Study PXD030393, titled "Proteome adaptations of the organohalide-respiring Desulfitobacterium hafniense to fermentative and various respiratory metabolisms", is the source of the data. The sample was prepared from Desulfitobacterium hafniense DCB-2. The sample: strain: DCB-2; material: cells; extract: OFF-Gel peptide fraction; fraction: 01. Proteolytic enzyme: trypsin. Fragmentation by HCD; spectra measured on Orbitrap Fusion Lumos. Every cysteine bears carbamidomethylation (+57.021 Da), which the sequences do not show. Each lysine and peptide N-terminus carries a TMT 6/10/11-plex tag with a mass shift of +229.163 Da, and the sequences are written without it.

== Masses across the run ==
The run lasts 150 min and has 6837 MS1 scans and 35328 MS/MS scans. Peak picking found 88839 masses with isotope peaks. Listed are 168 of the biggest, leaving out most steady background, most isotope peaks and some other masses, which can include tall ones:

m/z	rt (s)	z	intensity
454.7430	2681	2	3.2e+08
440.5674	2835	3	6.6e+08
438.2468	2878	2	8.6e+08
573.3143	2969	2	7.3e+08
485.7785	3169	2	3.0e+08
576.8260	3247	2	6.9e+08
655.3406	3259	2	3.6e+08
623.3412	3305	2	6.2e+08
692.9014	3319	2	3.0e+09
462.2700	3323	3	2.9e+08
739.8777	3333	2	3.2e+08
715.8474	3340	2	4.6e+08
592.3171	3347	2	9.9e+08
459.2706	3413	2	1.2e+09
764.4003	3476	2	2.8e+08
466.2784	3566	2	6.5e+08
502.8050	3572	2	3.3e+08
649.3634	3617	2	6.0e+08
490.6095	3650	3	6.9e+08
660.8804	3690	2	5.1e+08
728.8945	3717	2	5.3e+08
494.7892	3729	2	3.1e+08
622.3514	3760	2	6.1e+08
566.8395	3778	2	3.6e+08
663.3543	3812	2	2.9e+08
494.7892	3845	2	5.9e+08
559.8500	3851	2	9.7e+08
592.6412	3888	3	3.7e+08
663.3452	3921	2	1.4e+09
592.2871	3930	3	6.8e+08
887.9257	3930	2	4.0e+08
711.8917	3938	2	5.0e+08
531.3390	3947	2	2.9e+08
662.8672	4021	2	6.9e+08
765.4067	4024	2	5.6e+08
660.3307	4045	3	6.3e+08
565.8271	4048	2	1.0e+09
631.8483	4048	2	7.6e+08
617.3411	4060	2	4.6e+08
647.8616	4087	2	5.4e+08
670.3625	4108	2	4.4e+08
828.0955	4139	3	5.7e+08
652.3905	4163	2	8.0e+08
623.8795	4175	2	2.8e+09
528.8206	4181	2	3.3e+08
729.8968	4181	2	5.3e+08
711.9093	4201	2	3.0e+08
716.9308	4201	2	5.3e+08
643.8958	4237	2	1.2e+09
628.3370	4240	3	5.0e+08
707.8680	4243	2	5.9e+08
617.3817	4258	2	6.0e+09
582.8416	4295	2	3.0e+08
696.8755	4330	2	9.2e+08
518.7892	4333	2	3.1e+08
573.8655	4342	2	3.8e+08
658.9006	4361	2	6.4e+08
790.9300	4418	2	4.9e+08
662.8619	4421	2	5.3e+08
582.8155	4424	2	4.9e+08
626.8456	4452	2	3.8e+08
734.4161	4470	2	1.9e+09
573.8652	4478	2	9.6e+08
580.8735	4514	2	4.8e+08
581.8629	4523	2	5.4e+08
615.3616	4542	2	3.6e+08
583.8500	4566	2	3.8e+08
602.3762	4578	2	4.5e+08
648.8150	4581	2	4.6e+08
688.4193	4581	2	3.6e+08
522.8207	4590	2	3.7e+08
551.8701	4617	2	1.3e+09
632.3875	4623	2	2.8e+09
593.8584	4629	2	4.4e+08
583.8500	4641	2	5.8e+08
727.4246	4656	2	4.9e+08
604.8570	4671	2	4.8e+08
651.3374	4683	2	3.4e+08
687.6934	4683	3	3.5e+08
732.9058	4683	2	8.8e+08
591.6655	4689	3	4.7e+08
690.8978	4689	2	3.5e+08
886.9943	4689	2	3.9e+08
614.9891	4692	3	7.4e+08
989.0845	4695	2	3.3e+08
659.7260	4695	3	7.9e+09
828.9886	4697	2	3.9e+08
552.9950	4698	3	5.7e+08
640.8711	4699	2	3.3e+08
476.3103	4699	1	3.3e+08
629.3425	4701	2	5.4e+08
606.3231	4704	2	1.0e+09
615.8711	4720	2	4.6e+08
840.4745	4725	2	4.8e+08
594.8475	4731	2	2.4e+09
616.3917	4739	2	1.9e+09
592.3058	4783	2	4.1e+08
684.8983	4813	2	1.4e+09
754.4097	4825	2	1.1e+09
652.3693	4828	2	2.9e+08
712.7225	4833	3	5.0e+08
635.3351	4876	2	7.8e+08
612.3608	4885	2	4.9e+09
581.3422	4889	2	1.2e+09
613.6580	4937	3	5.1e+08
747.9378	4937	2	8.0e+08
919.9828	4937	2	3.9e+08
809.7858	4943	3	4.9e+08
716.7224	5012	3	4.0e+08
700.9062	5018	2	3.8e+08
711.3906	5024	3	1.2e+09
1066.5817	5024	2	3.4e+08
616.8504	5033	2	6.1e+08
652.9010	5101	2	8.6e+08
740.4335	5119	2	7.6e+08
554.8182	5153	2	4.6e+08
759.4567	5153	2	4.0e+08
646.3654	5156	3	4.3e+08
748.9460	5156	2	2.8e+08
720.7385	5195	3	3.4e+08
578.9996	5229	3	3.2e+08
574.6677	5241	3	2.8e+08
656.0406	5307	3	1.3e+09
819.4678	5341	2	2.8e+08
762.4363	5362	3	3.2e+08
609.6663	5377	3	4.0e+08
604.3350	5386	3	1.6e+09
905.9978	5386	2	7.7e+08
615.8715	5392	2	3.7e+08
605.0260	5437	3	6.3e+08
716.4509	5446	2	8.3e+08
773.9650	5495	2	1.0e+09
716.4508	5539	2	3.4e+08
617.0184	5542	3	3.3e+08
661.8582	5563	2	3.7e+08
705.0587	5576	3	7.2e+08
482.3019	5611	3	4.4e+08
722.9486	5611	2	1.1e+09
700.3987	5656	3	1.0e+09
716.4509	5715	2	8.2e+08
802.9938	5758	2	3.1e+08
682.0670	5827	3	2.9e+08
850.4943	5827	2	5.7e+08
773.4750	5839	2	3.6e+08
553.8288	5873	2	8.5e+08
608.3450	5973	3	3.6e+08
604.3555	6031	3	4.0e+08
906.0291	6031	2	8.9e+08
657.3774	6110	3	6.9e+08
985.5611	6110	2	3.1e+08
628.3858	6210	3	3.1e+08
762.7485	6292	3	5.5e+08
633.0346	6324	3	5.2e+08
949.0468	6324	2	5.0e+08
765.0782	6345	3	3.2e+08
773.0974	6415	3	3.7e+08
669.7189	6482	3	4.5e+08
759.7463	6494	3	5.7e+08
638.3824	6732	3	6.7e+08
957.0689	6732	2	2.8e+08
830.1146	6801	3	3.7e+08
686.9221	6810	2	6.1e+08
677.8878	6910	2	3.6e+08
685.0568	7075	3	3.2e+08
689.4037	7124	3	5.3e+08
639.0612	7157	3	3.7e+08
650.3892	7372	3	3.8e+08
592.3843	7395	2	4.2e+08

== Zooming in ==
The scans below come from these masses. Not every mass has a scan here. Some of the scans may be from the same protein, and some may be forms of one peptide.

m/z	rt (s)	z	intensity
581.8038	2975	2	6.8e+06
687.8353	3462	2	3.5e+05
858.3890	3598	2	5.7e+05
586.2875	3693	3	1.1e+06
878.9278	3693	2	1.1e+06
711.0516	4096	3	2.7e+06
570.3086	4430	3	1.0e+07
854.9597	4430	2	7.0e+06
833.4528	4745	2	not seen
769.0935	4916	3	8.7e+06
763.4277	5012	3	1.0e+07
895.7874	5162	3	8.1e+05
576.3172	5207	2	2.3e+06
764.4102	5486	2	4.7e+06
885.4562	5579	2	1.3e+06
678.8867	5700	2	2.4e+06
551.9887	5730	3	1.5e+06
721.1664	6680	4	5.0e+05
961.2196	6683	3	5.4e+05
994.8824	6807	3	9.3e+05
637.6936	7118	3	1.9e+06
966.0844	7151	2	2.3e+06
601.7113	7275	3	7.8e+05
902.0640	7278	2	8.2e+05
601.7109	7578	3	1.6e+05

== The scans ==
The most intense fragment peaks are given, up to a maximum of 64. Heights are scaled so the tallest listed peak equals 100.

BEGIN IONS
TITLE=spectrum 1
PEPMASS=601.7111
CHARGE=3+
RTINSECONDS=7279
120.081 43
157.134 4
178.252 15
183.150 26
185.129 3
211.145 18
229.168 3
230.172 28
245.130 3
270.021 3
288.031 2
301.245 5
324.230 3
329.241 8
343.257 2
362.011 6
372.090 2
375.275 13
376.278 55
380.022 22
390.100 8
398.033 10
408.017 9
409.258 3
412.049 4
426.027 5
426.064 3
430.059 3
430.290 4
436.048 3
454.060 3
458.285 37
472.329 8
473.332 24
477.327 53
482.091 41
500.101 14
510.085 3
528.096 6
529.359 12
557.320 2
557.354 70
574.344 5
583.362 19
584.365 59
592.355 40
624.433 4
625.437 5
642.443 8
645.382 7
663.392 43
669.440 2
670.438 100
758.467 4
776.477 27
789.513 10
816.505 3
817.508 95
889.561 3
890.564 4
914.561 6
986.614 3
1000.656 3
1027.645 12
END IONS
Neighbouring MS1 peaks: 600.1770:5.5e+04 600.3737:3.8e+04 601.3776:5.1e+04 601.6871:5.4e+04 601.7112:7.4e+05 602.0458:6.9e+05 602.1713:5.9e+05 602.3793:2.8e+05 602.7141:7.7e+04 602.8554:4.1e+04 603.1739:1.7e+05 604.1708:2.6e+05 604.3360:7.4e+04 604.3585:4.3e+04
Interpreted peaks: y1 376.278 | y2 477.327 | y3 592.355 | y4 663.392 | y5 776.477 | y6 889.561 | y7 986.614 | b1 343.257 | b2 458.285 | b3 557.354 | b4 670.438 | b5 817.508 | b6 914.561 | b7 1027.645 | y3-H2O 574.344 | y4-H2O 645.382 | y5-H2O 758.467 | a2 430.290 | a3 529.359 | a4 642.443 | a5 789.513 | int(IA-CO) 157.134 | int(PL-CO) 183.150 | int(IA) 185.129 | int(PL) 211.145 | int(FP) 245.130 | int(PLI) 324.230 | immonium F 120.081 | whole tag 230.172 | y6 13C 890.564
Assignment: IDVIFPLIADTK
Match probability: 60%
Other possibilities: VEVIFPIIADTK (25%)
More than one peptide fits the precursor and some of the fragments.

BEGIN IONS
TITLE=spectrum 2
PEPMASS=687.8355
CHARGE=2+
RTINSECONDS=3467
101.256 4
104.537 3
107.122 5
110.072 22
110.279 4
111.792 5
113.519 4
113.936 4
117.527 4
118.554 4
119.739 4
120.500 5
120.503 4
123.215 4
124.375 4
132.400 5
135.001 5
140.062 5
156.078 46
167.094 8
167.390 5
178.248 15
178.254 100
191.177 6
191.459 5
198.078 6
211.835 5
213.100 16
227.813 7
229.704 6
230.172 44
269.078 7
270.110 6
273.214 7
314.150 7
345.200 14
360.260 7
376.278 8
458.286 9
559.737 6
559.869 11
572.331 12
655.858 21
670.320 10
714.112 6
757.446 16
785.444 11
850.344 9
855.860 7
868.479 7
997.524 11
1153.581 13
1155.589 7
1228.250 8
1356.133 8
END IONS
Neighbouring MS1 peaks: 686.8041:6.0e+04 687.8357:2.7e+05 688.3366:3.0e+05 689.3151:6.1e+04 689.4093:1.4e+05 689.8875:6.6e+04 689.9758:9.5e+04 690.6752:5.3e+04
Interpreted peaks: y1 156.078 | y2 213.100 | y3 314.150 | b1 345.200 | b2 458.286 | b3 572.331 | b5 785.444 | b6-CH4SO 868.479 | b7-CH4SO 997.524 | b9-CH4SO 1155.589 | a5 757.446 | immonium H 110.072 | whole tag 230.172
Assignment: DLNNVM[Oxidation]ETGH
Match probability: 99%

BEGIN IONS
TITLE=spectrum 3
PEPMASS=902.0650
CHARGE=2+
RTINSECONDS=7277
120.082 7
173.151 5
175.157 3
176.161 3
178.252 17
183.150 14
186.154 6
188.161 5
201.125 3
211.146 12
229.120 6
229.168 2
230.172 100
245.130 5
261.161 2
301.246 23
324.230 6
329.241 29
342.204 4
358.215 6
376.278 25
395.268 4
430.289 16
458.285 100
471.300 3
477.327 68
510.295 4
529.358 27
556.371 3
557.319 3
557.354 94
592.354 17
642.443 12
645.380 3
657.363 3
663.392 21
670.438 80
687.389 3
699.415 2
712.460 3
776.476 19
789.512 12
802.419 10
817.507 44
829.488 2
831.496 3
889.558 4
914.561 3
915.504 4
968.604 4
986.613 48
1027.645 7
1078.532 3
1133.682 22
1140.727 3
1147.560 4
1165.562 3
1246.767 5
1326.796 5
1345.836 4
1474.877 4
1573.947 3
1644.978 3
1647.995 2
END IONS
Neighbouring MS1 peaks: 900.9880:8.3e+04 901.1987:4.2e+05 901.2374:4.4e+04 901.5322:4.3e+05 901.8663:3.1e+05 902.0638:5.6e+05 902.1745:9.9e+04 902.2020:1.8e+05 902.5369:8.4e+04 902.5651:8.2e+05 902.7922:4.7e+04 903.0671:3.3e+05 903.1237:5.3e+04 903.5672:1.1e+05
Interpreted peaks: y1 376.278 | y2 477.327 | y3 592.354 | y4 663.392 | y5 776.476 | y6 889.558 | y7 986.613 | y8 1133.682 | y9 1246.767 | y10 1345.836 | y11 1474.877 | b1 329.241 | b2 458.285 | b3 557.354 | b4 670.438 | b5 817.507 | b6 914.561 | b7 1027.645 | b8 1140.727 | b10 1326.796 | y4-H2O 645.380 | y7-H2O 968.604 | a1 301.246 | a2 430.289 | a3 529.358 | a4 642.443 | a5 789.512 | int(PI-CO) 183.150 | int(EV-CO) 201.125 | int(PI) 211.146 | int(EV) 229.120 | int(FP) 245.130 | int(IF) 261.161 | int(PII) 324.230 | int(EVI) 342.204 | int(IFP) 358.215 | int(PIIA) 395.268 | int(IFPI) 471.300 | int(PIIAD) 510.295 | immonium F 120.082 | whole tag 230.172
Assignment: VEVIFPIIADTK
Match probability: 99%

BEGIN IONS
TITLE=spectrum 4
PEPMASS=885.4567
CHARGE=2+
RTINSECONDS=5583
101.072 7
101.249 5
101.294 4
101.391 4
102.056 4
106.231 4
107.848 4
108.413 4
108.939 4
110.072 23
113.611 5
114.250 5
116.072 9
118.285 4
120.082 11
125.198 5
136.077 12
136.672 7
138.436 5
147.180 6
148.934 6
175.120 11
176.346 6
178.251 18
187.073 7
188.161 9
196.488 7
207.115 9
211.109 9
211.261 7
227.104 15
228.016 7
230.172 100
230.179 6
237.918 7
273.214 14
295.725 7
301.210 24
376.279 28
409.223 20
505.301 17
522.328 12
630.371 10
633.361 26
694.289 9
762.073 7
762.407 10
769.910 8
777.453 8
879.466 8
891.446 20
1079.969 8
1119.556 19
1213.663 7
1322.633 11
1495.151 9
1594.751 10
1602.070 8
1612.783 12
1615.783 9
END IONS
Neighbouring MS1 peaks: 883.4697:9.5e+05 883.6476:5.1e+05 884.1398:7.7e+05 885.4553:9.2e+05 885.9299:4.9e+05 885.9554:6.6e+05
Interpreted peaks: y1 175.120 | y3 409.223 | y7 879.466 | y11 1322.633 | b1 301.210 | b3 505.301 | b4 633.361 | b5 762.407 | b6 891.446 | b8 1119.556 | a1 273.214 | immonium Q 101.072 | immonium E 102.056 | immonium F 120.082 | whole tag 230.172
Assignment: AFGQEEVEIESFR
Match probability: 99%

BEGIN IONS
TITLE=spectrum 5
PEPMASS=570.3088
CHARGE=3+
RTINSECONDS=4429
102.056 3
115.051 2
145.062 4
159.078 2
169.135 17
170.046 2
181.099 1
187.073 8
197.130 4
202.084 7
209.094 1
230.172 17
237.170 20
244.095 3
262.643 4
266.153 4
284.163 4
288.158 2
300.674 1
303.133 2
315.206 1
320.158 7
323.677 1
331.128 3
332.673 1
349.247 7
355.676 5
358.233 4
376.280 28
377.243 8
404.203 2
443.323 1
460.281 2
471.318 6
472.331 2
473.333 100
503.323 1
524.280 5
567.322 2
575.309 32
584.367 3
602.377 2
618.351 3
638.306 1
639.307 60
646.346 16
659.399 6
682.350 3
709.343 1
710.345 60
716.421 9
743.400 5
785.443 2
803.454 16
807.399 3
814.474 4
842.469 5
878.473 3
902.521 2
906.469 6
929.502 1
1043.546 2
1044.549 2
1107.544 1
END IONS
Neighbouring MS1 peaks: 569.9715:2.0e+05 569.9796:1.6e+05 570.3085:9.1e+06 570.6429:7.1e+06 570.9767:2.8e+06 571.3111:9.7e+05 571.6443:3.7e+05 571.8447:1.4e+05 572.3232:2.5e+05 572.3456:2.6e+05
Interpreted peaks: y1 376.280 | y2 473.333 | y2^2 237.170 | y3 602.377 | y4 659.399 | y5 716.421 | y6 803.454 | y7 902.521 | b1 377.243 | b2 524.280 | b3 639.307 | b4 710.345 | b5 807.399 | b6 906.469 | b9 1107.544 | y3-H2O 584.367 | y6-H2O 785.443 | b2-CH4SO 460.281 | b3-CH4SO 575.309 | b4-CH4SO 646.346 | b5-CH4SO 743.400 | b6-CH4SO 842.469 | b7-CH4SO 929.502 | b9-CH4SO 1043.546 | a1 349.247 | a4 682.350 | a6 878.473 | int(GG) 115.051 | int(SG) 145.062 | int(DA-CO) 159.078 | int(PV-CO) 169.135 | int(DA) 187.073 | int(PV) 197.130 | int(SGG) 202.084 | int(GGE) 244.095 | int(PVS-H2O) 266.153 | int(PVS) 284.163 | int(SGGE) 331.128 | immonium E 102.056 | whole tag 230.172 | b9-CH4SO 13C 1044.549
Assignment: FM[Oxidation]DAPVSGGEPK
Match probability: 99%

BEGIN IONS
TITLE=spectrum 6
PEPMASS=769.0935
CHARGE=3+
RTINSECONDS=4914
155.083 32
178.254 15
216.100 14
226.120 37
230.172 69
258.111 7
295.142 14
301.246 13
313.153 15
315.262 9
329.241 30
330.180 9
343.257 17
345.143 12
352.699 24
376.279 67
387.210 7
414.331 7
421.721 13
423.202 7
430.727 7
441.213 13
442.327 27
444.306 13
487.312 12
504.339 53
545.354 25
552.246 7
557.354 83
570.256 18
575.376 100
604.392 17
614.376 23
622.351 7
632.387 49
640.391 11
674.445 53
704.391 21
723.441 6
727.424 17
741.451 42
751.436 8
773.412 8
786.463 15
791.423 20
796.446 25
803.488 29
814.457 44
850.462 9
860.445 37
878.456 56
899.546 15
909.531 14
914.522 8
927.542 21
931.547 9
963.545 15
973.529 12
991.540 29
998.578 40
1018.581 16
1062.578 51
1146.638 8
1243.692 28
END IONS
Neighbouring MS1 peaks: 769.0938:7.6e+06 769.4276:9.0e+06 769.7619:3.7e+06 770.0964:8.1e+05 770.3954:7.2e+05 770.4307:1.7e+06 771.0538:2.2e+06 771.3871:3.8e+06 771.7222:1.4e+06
Interpreted peaks: y1 376.279 | y2 504.339 | y3 575.376 | y4 674.445 | y5 803.488 | y6 931.547 | y7 1018.581 | y9 1146.638 | y10 1243.692 | y10^2 622.351 | b1 329.241 | b2 442.327 | b3 557.354 | b4 704.391 | b5 791.423 | b6 878.456 | b7 991.540 | b8 1062.578 | y2-NH3 487.312 | y5-NH3 786.463 | y6-NH3 914.522 | b4-CH4SO 640.391 | b5-CH4SO 727.424 | b5-H2O 773.412 | b6-CH4SO 814.457 | b6-H2O 860.445 | b7-CH4SO 927.542 | b7-H2O 973.529 | b8-CH4SO 998.578 | a1 301.246 | a2 414.331 | a6 850.462 | a7 963.545 | int(PG) 155.083 | int(SQ) 216.100 | int(APG) 226.120 | int(QE) 258.111 | int(PGAS) 313.153 | int(SQE) 345.143 | int(PGASQ) 441.213 | int(PGASQE) 570.256 | whole tag 230.172
Assignment: VIDM[Oxidation]SSIAPGASQEVAQK
Match probability: 99%

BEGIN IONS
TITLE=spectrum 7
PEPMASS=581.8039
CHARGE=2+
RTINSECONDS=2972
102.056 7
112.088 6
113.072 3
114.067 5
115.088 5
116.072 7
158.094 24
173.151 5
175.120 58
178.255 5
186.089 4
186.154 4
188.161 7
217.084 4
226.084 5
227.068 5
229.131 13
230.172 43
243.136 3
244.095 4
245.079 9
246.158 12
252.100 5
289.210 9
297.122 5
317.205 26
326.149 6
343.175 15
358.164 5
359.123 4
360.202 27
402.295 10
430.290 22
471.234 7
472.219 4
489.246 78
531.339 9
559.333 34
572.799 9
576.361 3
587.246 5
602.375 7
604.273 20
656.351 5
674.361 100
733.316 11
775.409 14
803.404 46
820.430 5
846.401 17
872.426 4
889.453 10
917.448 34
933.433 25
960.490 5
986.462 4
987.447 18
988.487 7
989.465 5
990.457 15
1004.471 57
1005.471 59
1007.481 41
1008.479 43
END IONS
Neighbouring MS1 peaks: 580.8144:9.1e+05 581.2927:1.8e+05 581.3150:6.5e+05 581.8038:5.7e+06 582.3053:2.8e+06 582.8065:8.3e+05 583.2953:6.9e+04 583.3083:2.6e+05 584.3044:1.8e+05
Interpreted peaks: y1 175.120 | y2 246.158 | y3 360.202 | y4 489.246 | y5 604.273 | y6 733.316 | y7 846.401 | b1 317.205 | b2 430.290 | b3 559.333 | b4 674.361 | b5 803.404 | b6 917.448 | b7 988.487 | y1-NH3 158.094 | y2-NH3 229.131 | y3-NH3 343.175 | y4-H2O 471.234 | y4-NH3 472.219 | y5-NH3 587.246 | b4-H2O 656.351 | a1 289.210 | a2 402.295 | a3 531.339 | a5 775.409 | a6 889.453 | a7 960.490 | precursor-H2O^2 572.799 | int(NA) 186.089 | int(ED-CO) 217.084 | int(EN-H2O) 226.084 | int(ED-H2O) 227.068 | int(LE) 243.136 | int(EN) 244.095 | int(ED) 245.079 | int(LED) 358.164 | int(DEN) 359.123 | immonium E 102.056 | immonium R-NH3 112.088 | whole tag 230.172
Assignment: SLEDENAR
Match probability: 99%

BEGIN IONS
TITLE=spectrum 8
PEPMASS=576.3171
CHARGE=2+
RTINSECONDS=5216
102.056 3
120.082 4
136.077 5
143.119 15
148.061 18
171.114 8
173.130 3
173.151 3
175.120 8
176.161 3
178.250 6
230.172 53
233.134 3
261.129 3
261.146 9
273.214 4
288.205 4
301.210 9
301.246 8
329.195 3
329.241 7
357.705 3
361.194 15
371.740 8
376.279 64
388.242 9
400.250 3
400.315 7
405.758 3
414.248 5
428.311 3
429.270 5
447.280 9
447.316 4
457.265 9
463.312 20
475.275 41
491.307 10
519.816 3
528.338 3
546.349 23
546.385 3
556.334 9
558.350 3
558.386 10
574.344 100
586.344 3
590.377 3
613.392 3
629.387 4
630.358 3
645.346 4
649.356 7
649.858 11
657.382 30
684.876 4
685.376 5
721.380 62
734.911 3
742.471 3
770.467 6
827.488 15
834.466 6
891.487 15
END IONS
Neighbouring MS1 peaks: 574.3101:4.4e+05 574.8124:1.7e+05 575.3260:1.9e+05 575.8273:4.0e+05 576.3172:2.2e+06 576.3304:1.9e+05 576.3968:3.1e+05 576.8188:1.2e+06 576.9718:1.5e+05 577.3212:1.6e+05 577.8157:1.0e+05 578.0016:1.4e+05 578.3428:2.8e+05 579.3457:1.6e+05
Interpreted peaks: y1 148.061 | y2 261.146 | b1 301.210 | b2 388.242 | b3 475.275 | b4 574.344 | b5 721.380 | b6 834.466 | b7 891.487 | b3-H2O 457.265 | b4-H2O 556.334 | b5-CH4SO 657.382 | b6-CH4SO 770.467 | b7-CH4SO 827.488 | a1 273.214 | a3 447.280 | a4 546.349 | int(IG-CO) 143.119 | int(IG) 171.114 | int(M[Oxidation]I-CO) 233.134 | int(M[Oxidation]I) 261.129 | immonium E 102.056 | whole tag 230.172
Assignment: ASSVM[Oxidation]IGLE
Match probability: 99%

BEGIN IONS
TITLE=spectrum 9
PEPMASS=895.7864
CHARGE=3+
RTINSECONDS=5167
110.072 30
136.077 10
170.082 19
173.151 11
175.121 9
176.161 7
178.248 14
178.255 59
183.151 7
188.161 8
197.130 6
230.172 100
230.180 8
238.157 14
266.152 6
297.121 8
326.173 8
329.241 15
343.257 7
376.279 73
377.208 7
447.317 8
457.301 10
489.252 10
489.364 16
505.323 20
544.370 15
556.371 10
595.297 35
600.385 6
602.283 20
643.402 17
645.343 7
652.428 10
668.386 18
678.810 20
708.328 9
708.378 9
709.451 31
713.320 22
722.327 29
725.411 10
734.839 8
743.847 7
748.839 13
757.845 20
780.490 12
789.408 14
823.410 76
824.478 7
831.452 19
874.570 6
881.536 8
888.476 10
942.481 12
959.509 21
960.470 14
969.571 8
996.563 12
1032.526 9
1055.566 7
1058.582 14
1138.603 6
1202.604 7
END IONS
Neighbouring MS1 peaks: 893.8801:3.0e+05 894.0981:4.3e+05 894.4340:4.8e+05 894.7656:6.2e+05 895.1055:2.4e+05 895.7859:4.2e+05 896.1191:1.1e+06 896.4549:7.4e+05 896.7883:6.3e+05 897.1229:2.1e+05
Interpreted peaks: y1 376.279 | y2 505.323 | y3 668.386 | y4 831.452 | y5 959.509 | y6 1058.582 | b3 595.297 | b4 708.378 | b5 823.410 | b6 960.470 | b8^2 602.283 | b9^2 678.810 | b10^2 722.327 | b11^2 757.845 | y5-NH3 942.481 | b10-H2O^2 713.320 | b11-H2O^2 748.839 | immonium H 110.072 | immonium Y 136.077 | whole tag 230.172
Assignment: SYDLDHQDH[Oxidation]SALVQYYEK
Match probability: 90%

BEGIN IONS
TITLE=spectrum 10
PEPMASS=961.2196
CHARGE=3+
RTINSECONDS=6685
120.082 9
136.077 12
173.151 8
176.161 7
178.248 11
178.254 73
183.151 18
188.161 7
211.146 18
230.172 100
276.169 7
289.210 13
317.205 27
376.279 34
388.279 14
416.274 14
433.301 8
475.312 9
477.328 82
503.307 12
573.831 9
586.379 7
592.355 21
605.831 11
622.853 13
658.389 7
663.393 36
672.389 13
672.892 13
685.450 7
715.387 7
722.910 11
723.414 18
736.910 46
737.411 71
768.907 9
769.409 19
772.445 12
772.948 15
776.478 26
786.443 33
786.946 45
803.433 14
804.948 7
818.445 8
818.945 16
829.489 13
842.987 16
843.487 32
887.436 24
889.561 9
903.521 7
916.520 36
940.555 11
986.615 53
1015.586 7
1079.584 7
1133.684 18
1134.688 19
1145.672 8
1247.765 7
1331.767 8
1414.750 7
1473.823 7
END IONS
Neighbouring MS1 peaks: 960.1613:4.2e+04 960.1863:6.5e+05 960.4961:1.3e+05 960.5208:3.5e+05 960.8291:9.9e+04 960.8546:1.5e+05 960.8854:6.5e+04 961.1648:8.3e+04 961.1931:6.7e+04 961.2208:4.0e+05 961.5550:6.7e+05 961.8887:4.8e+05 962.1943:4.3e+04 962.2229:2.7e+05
Against scan 3, the neutral mass is about 1078.52 Da heavier. Recurring here: that scan's y1, y2, y3, y4, y5, y6, y7 and y8.
Interpreted peaks: y1 376.279 | y2 477.328 | y3 592.355 | y4 663.393 | y5 776.478 | y6 889.561 | y7 986.615 | y8 1133.684 | b1 317.205 | b2 416.274 | b3 503.307 | b10^2 768.907 | b11^2 818.445 | b5-CH4SO 715.387 | b7-CH4SO 887.436 | a1 289.210 | a2 388.279 | a3 475.312 | int(KVE) 586.379 | int(KVEV) 685.450 | immonium F 120.082 | whole tag 230.172 | y8 13C 1134.688
Assignment: SVSM[Oxidation]EGDKVEVIFPIIADTK
Match probability: 99%

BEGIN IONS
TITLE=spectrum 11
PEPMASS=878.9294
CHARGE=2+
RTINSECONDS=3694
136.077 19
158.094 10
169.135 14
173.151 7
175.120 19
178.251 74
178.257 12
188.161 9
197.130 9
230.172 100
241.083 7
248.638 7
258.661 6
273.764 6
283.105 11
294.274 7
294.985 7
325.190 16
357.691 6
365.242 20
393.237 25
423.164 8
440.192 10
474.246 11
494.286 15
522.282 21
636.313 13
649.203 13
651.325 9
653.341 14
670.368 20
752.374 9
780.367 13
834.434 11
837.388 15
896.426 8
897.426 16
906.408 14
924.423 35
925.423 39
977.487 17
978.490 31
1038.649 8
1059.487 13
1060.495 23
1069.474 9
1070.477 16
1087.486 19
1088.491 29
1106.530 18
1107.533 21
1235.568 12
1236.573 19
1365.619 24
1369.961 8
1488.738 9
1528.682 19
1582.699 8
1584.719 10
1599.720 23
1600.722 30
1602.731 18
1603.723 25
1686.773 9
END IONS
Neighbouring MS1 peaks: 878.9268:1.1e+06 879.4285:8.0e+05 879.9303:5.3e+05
Interpreted peaks: y1 175.120 | y4 474.246 | y6 670.368 | y9 977.487 | y10 1106.530 | y11 1235.568 | b1 393.237 | b2 522.282 | b3 651.325 | b4 780.367 | b5 837.388 | b6 924.423 | b7 1087.486 | y1-NH3 158.094 | y6-NH3 653.341 | b6-H2O 906.408 | b7-H2O 1069.474 | a1 365.242 | a2 494.286 | a4 752.374 | a6 896.426 | a7 1059.487 | int(PVQ) 325.190 | immonium Y 136.077 | whole tag 230.172 | b6 13C 925.423 | y10 13C 1107.533
Assignment: YEEEGSYPVQGNR
Match probability: 99%

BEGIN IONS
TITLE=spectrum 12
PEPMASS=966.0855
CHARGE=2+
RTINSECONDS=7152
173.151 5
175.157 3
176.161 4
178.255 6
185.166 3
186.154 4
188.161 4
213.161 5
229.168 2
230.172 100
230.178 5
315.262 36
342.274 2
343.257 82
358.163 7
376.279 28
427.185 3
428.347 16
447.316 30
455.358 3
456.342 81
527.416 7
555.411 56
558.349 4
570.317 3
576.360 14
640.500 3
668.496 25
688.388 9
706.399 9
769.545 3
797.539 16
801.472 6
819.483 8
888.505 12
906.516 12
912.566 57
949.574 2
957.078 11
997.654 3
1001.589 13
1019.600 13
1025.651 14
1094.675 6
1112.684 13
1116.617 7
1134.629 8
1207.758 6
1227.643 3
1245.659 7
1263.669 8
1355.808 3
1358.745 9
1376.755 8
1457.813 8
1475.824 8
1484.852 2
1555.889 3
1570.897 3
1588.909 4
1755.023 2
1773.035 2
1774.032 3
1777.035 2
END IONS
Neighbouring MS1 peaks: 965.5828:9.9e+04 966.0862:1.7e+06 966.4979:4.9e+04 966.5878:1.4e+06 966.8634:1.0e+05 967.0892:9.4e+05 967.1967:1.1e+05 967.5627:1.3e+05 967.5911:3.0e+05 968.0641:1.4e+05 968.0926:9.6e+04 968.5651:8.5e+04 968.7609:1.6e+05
Interpreted peaks: y1 376.279 | y2 447.316 | y6 819.483 | y8 1019.600 | y9 1134.629 | y12 1475.824 | y13 1588.909 | b1 343.257 | b2 456.342 | b5 797.539 | b6 912.566 | b8 1112.684 | b12 1484.852 | b13 1555.889 | y6-H2O 801.472 | y8-H2O 1001.589 | y9-H2O 1116.617 | y12-H2O 1457.813 | y13-H2O 1570.897 | b8-H2O 1094.675 | a1 315.262 | a2 428.347 | a5 769.545 | precursor-H2O^2 957.078 | whole tag 230.172
Assignment: ILILDDSLSAVDAK
Match probability: 60%
Other possibilities: ILILDDLSSAVDAK (35%)
The peaks leave doubt about the order of one residue pair.

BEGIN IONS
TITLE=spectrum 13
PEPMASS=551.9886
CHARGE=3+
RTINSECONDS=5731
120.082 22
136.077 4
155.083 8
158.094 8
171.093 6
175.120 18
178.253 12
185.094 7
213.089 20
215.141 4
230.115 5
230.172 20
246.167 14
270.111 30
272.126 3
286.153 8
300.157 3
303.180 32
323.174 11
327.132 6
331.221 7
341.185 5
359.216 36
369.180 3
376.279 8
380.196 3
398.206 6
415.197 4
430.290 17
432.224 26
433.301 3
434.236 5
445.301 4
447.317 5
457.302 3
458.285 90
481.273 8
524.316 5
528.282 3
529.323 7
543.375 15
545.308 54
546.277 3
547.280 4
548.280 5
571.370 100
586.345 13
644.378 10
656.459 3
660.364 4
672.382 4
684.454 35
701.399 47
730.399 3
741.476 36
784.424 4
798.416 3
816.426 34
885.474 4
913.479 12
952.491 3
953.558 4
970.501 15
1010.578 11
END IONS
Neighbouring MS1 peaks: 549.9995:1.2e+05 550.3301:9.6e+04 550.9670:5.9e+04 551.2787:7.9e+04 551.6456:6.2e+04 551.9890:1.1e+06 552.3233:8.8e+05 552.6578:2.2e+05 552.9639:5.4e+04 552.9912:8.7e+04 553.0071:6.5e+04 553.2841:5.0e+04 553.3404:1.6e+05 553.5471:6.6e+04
Interpreted peaks: y1 175.120 | y3 303.180 | y4 432.224 | y5 545.308 | y6 644.378 | y7 701.399 | y8 816.426 | y9 913.479 | y10 970.501 | b1 359.216 | b2 458.285 | b3 571.370 | b4 684.454 | b5 741.476 | b7 953.558 | b8 1010.578 | y1-NH3 158.094 | y3-NH3 286.153 | y4-NH3 415.197 | y5-NH3 528.282 | y8-H2O 798.416 | y10-H2O 952.491 | a1 331.221 | a2 430.290 | a3 543.375 | a4 656.459 | int(GP) 155.083 | int(PD-CO) 185.094 | int(PD) 213.089 | int(GPD) 270.111 | int(DGV) 272.126 | int(LEG) 300.157 | int(GPDG) 327.132 | int(PDGV) 369.180 | whole tag 230.172
Assignment: EVILGPDGVLEGAR
Match probability: 99%

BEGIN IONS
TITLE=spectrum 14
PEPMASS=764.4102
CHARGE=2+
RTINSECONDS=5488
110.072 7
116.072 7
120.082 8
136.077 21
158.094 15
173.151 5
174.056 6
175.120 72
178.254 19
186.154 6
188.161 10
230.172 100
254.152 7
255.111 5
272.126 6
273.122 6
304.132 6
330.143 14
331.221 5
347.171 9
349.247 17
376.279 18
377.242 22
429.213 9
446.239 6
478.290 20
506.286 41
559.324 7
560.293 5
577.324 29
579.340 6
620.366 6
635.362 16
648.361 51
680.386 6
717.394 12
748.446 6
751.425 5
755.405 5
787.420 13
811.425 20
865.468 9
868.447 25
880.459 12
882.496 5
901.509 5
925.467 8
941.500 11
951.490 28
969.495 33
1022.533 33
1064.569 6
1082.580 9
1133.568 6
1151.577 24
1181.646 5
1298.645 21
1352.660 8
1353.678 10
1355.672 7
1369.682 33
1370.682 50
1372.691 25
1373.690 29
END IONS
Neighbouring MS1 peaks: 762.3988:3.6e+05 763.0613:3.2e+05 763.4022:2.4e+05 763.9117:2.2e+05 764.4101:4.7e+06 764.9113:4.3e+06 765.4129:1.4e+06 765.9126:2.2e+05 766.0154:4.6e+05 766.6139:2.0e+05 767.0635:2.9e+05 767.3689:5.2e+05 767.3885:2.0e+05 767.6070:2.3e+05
Interpreted peaks: y1 175.120 | y3 347.171 | y4 446.239 | y5 559.324 | y7 717.394 | y8 880.459 | y9 951.490 | y10 1022.533 | y11 1151.577 | b1 377.242 | b2 506.286 | b3 577.324 | b4 648.361 | b5 811.425 | b6 868.447 | b7 969.495 | b8 1082.580 | b9 1181.646 | y1-NH3 158.094 | y2-NH3 273.122 | y3-NH3 330.143 | y4-NH3 429.213 | y11-H2O 1133.568 | b8-H2O 1064.569 | a1 349.247 | a2 478.290 | a4 620.366 | a7 941.500 | precursor-H2O^2 755.405 | int(EAA) 272.126 | immonium F 120.082 | immonium Y 136.077 | whole tag 230.172
Assignment: FEAAYGTLVGDR
Match probability: 99%

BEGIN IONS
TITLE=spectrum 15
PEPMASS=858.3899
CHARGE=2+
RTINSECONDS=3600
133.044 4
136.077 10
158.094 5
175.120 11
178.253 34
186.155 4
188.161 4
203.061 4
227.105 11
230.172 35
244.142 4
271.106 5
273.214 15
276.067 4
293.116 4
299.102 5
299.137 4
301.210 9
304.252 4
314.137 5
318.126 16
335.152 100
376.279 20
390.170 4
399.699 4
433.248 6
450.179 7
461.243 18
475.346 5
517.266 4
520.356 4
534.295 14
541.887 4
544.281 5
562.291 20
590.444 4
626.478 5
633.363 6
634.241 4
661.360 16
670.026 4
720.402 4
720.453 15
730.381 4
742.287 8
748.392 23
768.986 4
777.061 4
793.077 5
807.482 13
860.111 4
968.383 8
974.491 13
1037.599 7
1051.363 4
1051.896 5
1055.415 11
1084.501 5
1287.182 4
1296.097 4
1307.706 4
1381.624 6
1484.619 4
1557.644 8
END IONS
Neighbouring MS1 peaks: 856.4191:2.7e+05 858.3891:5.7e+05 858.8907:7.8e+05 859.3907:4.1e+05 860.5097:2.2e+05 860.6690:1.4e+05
Interpreted peaks: y1 175.120 | y2 335.152 | y3 450.179 | y5 742.287 | y7 968.383 | y8 1055.415 | b1 301.210 | b2 461.243 | b3 562.291 | b4 661.360 | b5 748.392 | b7 974.491 | b10 1381.624 | y1-NH3 158.094 | y2-NH3 318.126 | b3-H2O 544.281 | b5-H2O 730.381 | a1 273.214 | a2 433.248 | a3 534.295 | a4 633.363 | a5 720.402 | int(PE) 227.105 | int(DC) 276.067 | int(EY) 293.116 | int(SPE) 314.137 | int(PEY) 390.170 | int(PEYED) 634.241 | immonium C(cam) 133.044 | immonium Y 136.077 | whole tag 230.172
Assignment: ACTVSPEYEDCR
Match probability: 99%

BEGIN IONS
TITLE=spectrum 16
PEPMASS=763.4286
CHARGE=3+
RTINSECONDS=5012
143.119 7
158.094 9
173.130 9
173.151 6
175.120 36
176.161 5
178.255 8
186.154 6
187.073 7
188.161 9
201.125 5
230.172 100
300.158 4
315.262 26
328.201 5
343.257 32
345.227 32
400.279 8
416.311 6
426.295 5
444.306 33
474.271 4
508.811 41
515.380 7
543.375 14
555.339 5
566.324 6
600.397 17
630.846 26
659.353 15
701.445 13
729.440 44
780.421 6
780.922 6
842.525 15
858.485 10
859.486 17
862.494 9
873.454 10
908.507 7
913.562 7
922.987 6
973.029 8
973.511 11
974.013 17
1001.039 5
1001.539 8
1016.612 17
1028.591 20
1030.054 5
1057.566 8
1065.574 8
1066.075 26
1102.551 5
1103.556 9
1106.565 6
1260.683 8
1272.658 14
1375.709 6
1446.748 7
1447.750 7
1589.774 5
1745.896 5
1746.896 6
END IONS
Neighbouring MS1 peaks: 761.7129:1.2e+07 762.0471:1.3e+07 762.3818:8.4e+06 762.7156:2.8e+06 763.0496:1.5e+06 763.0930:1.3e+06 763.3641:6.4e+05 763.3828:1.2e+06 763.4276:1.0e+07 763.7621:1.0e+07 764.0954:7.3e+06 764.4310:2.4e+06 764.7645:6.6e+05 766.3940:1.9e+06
Interpreted peaks: y1 175.120 | y3 345.227 | y4 474.271 | y6 659.353 | y7 1016.612 | y7^2 508.811 | y8^2 566.324 | y9 1260.683 | y9^2 630.846 | y10 1375.709 | y11 1446.748 | y12^2 780.421 | y14 1745.896 | y14^2 873.454 | y15^2 922.987 | y16^2 973.511 | b1 343.257 | b2 444.306 | b3 543.375 | b4 600.397 | b5 729.440 | b6 842.525 | b7 913.562 | b8 1028.591 | b10 1272.658 | b15^2 1001.039 | y1-NH3 158.094 | y3-NH3 328.201 | b2-H2O 426.295 | a1 315.262 | a2 416.311 | a3 515.380 | a5 701.445 | int(TV-CO) 173.130 | int(GE) 187.073 | int(TV) 201.125 | int(GEL) 300.158 | whole tag 230.172 | y12^2 13C 780.922 | y16^2 13C 974.013 | b15^2 13C 1001.539 | y11 13C 1447.750 | y14 13C 1746.896
Assignment: LTVGELADEDKGQEGIR
Match probability: 99%

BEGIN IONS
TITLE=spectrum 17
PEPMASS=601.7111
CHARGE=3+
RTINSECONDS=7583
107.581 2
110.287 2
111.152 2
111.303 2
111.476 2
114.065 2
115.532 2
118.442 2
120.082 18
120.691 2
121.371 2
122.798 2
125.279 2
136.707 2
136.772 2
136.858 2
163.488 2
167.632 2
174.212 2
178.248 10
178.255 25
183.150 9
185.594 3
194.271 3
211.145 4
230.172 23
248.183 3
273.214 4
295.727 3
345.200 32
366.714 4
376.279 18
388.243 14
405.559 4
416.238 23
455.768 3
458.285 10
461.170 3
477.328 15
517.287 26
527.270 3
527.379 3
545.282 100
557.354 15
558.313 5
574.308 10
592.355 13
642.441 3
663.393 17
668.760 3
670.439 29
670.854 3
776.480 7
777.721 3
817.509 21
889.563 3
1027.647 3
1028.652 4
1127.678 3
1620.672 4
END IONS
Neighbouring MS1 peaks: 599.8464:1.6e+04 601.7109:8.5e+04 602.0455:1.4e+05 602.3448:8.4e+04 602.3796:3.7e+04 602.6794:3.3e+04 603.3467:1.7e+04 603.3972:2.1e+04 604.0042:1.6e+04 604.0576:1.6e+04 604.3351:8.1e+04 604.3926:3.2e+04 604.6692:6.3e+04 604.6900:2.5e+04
Interpreted peaks: y1 376.279 | y2 477.328 | y3 592.355 | y4 663.393 | y5 776.480 | y6 889.563 | b2 458.285 | b3 557.354 | b4 670.439 | b5 817.509 | b7 1027.647 | a4 642.441 | immonium F 120.082 | whole tag 230.172
Assignment: IDVIFPLIADTK
Match probability: 70%
Other possibilities: VEVIFPIIADTK (15%)
More than one peptide fits the precursor and some of the fragments.

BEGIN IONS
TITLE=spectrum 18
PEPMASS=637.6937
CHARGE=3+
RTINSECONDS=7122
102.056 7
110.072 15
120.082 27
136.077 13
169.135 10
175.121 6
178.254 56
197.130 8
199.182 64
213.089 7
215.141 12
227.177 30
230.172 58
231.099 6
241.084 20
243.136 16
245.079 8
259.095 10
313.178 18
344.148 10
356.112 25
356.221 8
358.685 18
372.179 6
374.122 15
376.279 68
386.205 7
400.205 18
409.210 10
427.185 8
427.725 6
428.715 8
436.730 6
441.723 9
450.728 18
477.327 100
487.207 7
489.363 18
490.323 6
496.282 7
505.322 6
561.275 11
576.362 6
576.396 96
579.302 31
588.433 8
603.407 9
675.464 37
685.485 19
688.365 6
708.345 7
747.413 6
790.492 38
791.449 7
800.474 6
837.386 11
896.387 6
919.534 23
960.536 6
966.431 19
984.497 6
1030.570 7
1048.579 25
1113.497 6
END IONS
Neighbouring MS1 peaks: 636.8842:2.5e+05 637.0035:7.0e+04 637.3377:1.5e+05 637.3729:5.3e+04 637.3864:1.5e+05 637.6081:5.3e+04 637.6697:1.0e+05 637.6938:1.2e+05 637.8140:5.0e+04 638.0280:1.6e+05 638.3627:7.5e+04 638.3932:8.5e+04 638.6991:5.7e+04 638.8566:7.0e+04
Interpreted peaks: y1 376.279 | y2 489.363 | y3 588.433 | y4 685.485 | b3 561.275 | b4 708.345 | b5 837.386 | b6 966.431 | b7 1113.497 | immonium E 102.056 | immonium F 120.082 | whole tag 230.172
Assignment: SEDFEEFLPVLK
Match probability: 99%

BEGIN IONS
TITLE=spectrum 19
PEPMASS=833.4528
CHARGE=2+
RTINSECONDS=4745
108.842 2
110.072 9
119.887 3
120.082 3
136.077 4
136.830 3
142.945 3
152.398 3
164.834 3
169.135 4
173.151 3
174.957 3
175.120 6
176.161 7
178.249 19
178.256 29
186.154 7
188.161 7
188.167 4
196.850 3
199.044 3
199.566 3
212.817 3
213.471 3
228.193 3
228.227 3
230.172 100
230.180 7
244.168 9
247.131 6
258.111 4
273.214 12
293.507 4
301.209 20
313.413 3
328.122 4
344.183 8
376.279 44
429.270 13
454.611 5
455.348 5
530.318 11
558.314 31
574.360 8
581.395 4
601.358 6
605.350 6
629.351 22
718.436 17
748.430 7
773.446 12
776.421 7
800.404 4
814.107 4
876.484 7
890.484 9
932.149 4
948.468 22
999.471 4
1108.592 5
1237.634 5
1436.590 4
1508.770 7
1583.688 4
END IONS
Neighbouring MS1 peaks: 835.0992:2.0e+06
Interpreted peaks: y1 376.279 | y3 605.350 | y4 718.436 | y6 890.484 | y8 1108.592 | y9 1237.634 | b1 301.209 | b2 429.270 | b3 558.314 | b4 629.351 | b5 776.421 | b7 948.468 | a1 273.214 | a3 530.318 | a4 601.358 | a5 748.430 | immonium F 120.082 | whole tag 230.172
Assignment: AQEAFGDLNDK
Match probability: 99%

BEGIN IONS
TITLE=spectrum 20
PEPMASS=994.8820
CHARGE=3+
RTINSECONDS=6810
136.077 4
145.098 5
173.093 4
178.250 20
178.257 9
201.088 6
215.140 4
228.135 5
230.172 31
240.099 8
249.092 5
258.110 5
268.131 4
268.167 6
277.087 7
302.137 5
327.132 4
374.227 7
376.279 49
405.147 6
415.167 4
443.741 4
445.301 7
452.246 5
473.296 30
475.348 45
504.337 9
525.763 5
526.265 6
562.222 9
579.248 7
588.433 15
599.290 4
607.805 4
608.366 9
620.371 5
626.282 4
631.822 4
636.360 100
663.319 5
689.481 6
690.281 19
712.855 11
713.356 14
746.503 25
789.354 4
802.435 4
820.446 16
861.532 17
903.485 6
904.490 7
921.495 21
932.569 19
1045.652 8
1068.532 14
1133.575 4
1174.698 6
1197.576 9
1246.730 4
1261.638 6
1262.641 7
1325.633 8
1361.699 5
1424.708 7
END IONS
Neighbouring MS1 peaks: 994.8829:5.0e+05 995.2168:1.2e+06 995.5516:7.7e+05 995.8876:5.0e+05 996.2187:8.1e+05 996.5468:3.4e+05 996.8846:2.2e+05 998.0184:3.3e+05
Interpreted peaks: y1 376.279 | y2 475.348 | y3 588.433 | y4 689.481 | y5 746.503 | y6 861.532 | y7 932.569 | y8 1045.652 | y9 1174.698 | b2 374.227 | b3 473.296 | b4 636.360 | b6 820.446 | b7 921.495 | b8 1068.532 | b9 1197.576 | b10 1325.633 | b11 1424.708 | b6-H2O 802.435 | b7-H2O 903.485 | b9-CH4SO 1133.575 | b10-CH4SO 1261.638 | a3 445.301 | a4 608.366 | int(TA-CO) 145.098 | int(TA) 173.093 | int(AE) 201.088 | int(LT) 215.140 | int(QV) 228.135 | int(EQ-H2O) 240.099 | int(TM[Oxidation]) 249.092 | int(EQ) 258.110 | int(M[Oxidation]E) 277.087 | int(TAE) 302.137 | int(M[Oxidation]EQ) 405.147 | int(PSTM[Oxidation]E) 562.222 | int(PSTM[Oxidation]EQ) 690.281 | immonium Y 136.077 | whole tag 230.172 | b7-H2O 13C 904.490 | b10-CH4SO 13C 1262.641
Assignment: GSVYPSTM[Oxidation]EQVVLTAELADGTIVK
Match probability: 99%

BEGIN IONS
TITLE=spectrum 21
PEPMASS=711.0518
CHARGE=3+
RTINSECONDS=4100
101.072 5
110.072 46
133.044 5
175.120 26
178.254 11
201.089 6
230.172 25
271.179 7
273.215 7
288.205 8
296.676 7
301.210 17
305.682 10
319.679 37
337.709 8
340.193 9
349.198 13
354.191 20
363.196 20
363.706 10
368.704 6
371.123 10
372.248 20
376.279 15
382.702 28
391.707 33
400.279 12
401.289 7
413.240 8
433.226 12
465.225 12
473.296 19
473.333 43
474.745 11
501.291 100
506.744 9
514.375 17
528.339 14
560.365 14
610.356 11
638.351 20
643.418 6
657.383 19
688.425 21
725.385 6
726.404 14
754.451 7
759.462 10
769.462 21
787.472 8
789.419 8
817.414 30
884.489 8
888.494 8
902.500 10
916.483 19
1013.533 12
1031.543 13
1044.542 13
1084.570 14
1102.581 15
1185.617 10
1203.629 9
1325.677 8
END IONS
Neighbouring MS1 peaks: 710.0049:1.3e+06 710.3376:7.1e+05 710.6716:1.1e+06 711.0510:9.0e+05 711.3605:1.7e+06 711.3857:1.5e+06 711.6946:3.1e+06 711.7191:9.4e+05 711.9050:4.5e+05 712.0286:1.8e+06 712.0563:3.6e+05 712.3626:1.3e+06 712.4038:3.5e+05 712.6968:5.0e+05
Interpreted peaks: y1 376.279 | y2 473.333 | y3 560.365 | y5 688.425 | y6 759.462 | b1 301.210 | b2 400.279 | b3 528.339 | b4 657.383 | b5 817.414 | b6 916.483 | b7 1044.542 | a1 273.215 | a5 789.419 | a6 888.494 | immonium Q 101.072 | immonium C(cam) 133.044 | whole tag 230.172
Assignment: AVQECVQAGAEAGASPK
Match probability: 99%

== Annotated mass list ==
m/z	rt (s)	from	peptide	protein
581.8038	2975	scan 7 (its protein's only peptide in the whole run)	SLEDENAR	Initiation-control protein YabA (B8FY27) (rests on one peptide)
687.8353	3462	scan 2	DLNNVM[Oxidation]ETGH	2-hydroxy-3-oxopropionate reductase (B8G116)
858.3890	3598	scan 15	ACTVSPEYEDCR	larC
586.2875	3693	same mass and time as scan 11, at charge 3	YEEEGSYPVQGNR	Putative gluconeogenesis factor (B8FXW5)
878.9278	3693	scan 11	YEEEGSYPVQGNR	Putative gluconeogenesis factor (B8FXW5)
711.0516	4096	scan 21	AVQECVQAGAEAGASPK	2-hydroxy-3-oxopropionate reductase (B8G116)
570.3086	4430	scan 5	FM[Oxidation]DAPVSGGEPK	2-hydroxy-3-oxopropionate reductase (B8G116)
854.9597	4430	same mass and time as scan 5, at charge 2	FM[Oxidation]DAPVSGGEPK	2-hydroxy-3-oxopropionate reductase (B8G116)
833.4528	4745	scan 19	AQEAFGDLNDK	ABC transporter related (B8FXF3)
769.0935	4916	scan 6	VIDM[Oxidation]SSIAPGASQEVAQK	2-hydroxy-3-oxopropionate reductase (B8G116)
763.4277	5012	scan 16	LTVGELADEDKGQEGIR	larC
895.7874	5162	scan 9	SYDLDHQDH[Oxidation]SALVQYYEK	2-hydroxy-3-oxopropionate reductase (B8G116)
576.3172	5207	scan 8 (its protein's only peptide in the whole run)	ASSVM[Oxidation]IGLE	TOBE domain protein (B8FX49) (rests on one peptide)
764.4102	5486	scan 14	FEAAYGTLVGDR	ABC transporter related (B8FXF3)
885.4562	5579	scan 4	AFGQEEVEIESFR	ABC transporter related (B8FXF3)
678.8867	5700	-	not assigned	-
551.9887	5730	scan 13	EVILGPDGVLEGAR	2-hydroxy-3-oxopropionate reductase (B8G116)
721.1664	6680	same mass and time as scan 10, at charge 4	SVSM[Oxidation]EGDKVEVIFPIIADTK	Dihydropteroate synthase DHPS (B8FXL2)
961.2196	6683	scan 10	SVSM[Oxidation]EGDKVEVIFPIIADTK	Dihydropteroate synthase DHPS (B8FXL2)
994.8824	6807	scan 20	GSVYPSTM[Oxidation]EQVVLTAELADGTIVK	Putative gluconeogenesis factor (B8FXW5)
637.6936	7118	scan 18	SEDFEEFLPVLK	2-hydroxy-3-oxopropionate reductase (B8G116)
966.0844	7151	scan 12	ILILDDSLSAVDAK (uncertain)	ABC transporter related (B8FXF3), if the peptide is right
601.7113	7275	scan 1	IDVIFPLIADTK (uncertain)	-
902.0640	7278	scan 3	VEVIFPIIADTK	Dihydropteroate synthase DHPS (B8FXL2)
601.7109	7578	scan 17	IDVIFPLIADTK (uncertain)	-

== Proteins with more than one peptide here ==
- Scans 2, 5, 6, 9, 13, 18 and 21: 7 peptides of 2-hydroxy-3-oxopropionate reductase (Dhaf_1173, B8G116). These scans cover residues 35-51, 72-85, 90-107, 115-126, 140-151, 239-248 and 269-286 of its 296 residues.
- Scans 3 and 10: 2 peptides of Dihydropteroate synthase DHPS (Dhaf_4612, B8FXL2). These scans cover residues 97-116 of its 266 residues.
- Scans 4, 14 and 19: 3 peptides of ABC transporter related (Dhaf_2849, B8FXF3). These scans cover residues 189-199, 212-224 and 469-480 of its 595 residues. Scan 12 may belong here too.
- Scans 11 and 20: 2 peptides of Putative gluconeogenesis factor (Dhaf_4721, B8FXW5). These scans cover residues 238-261 and 382-394 of its 457 residues.
- Scans 15 and 16: 2 peptides of Pyridinium-3,5-bisthiocarboxylic acid mononucleotide nickel insertion protein (larC, B8G2K7). These scans cover residues 232-248 and 358-369 of its 402 residues.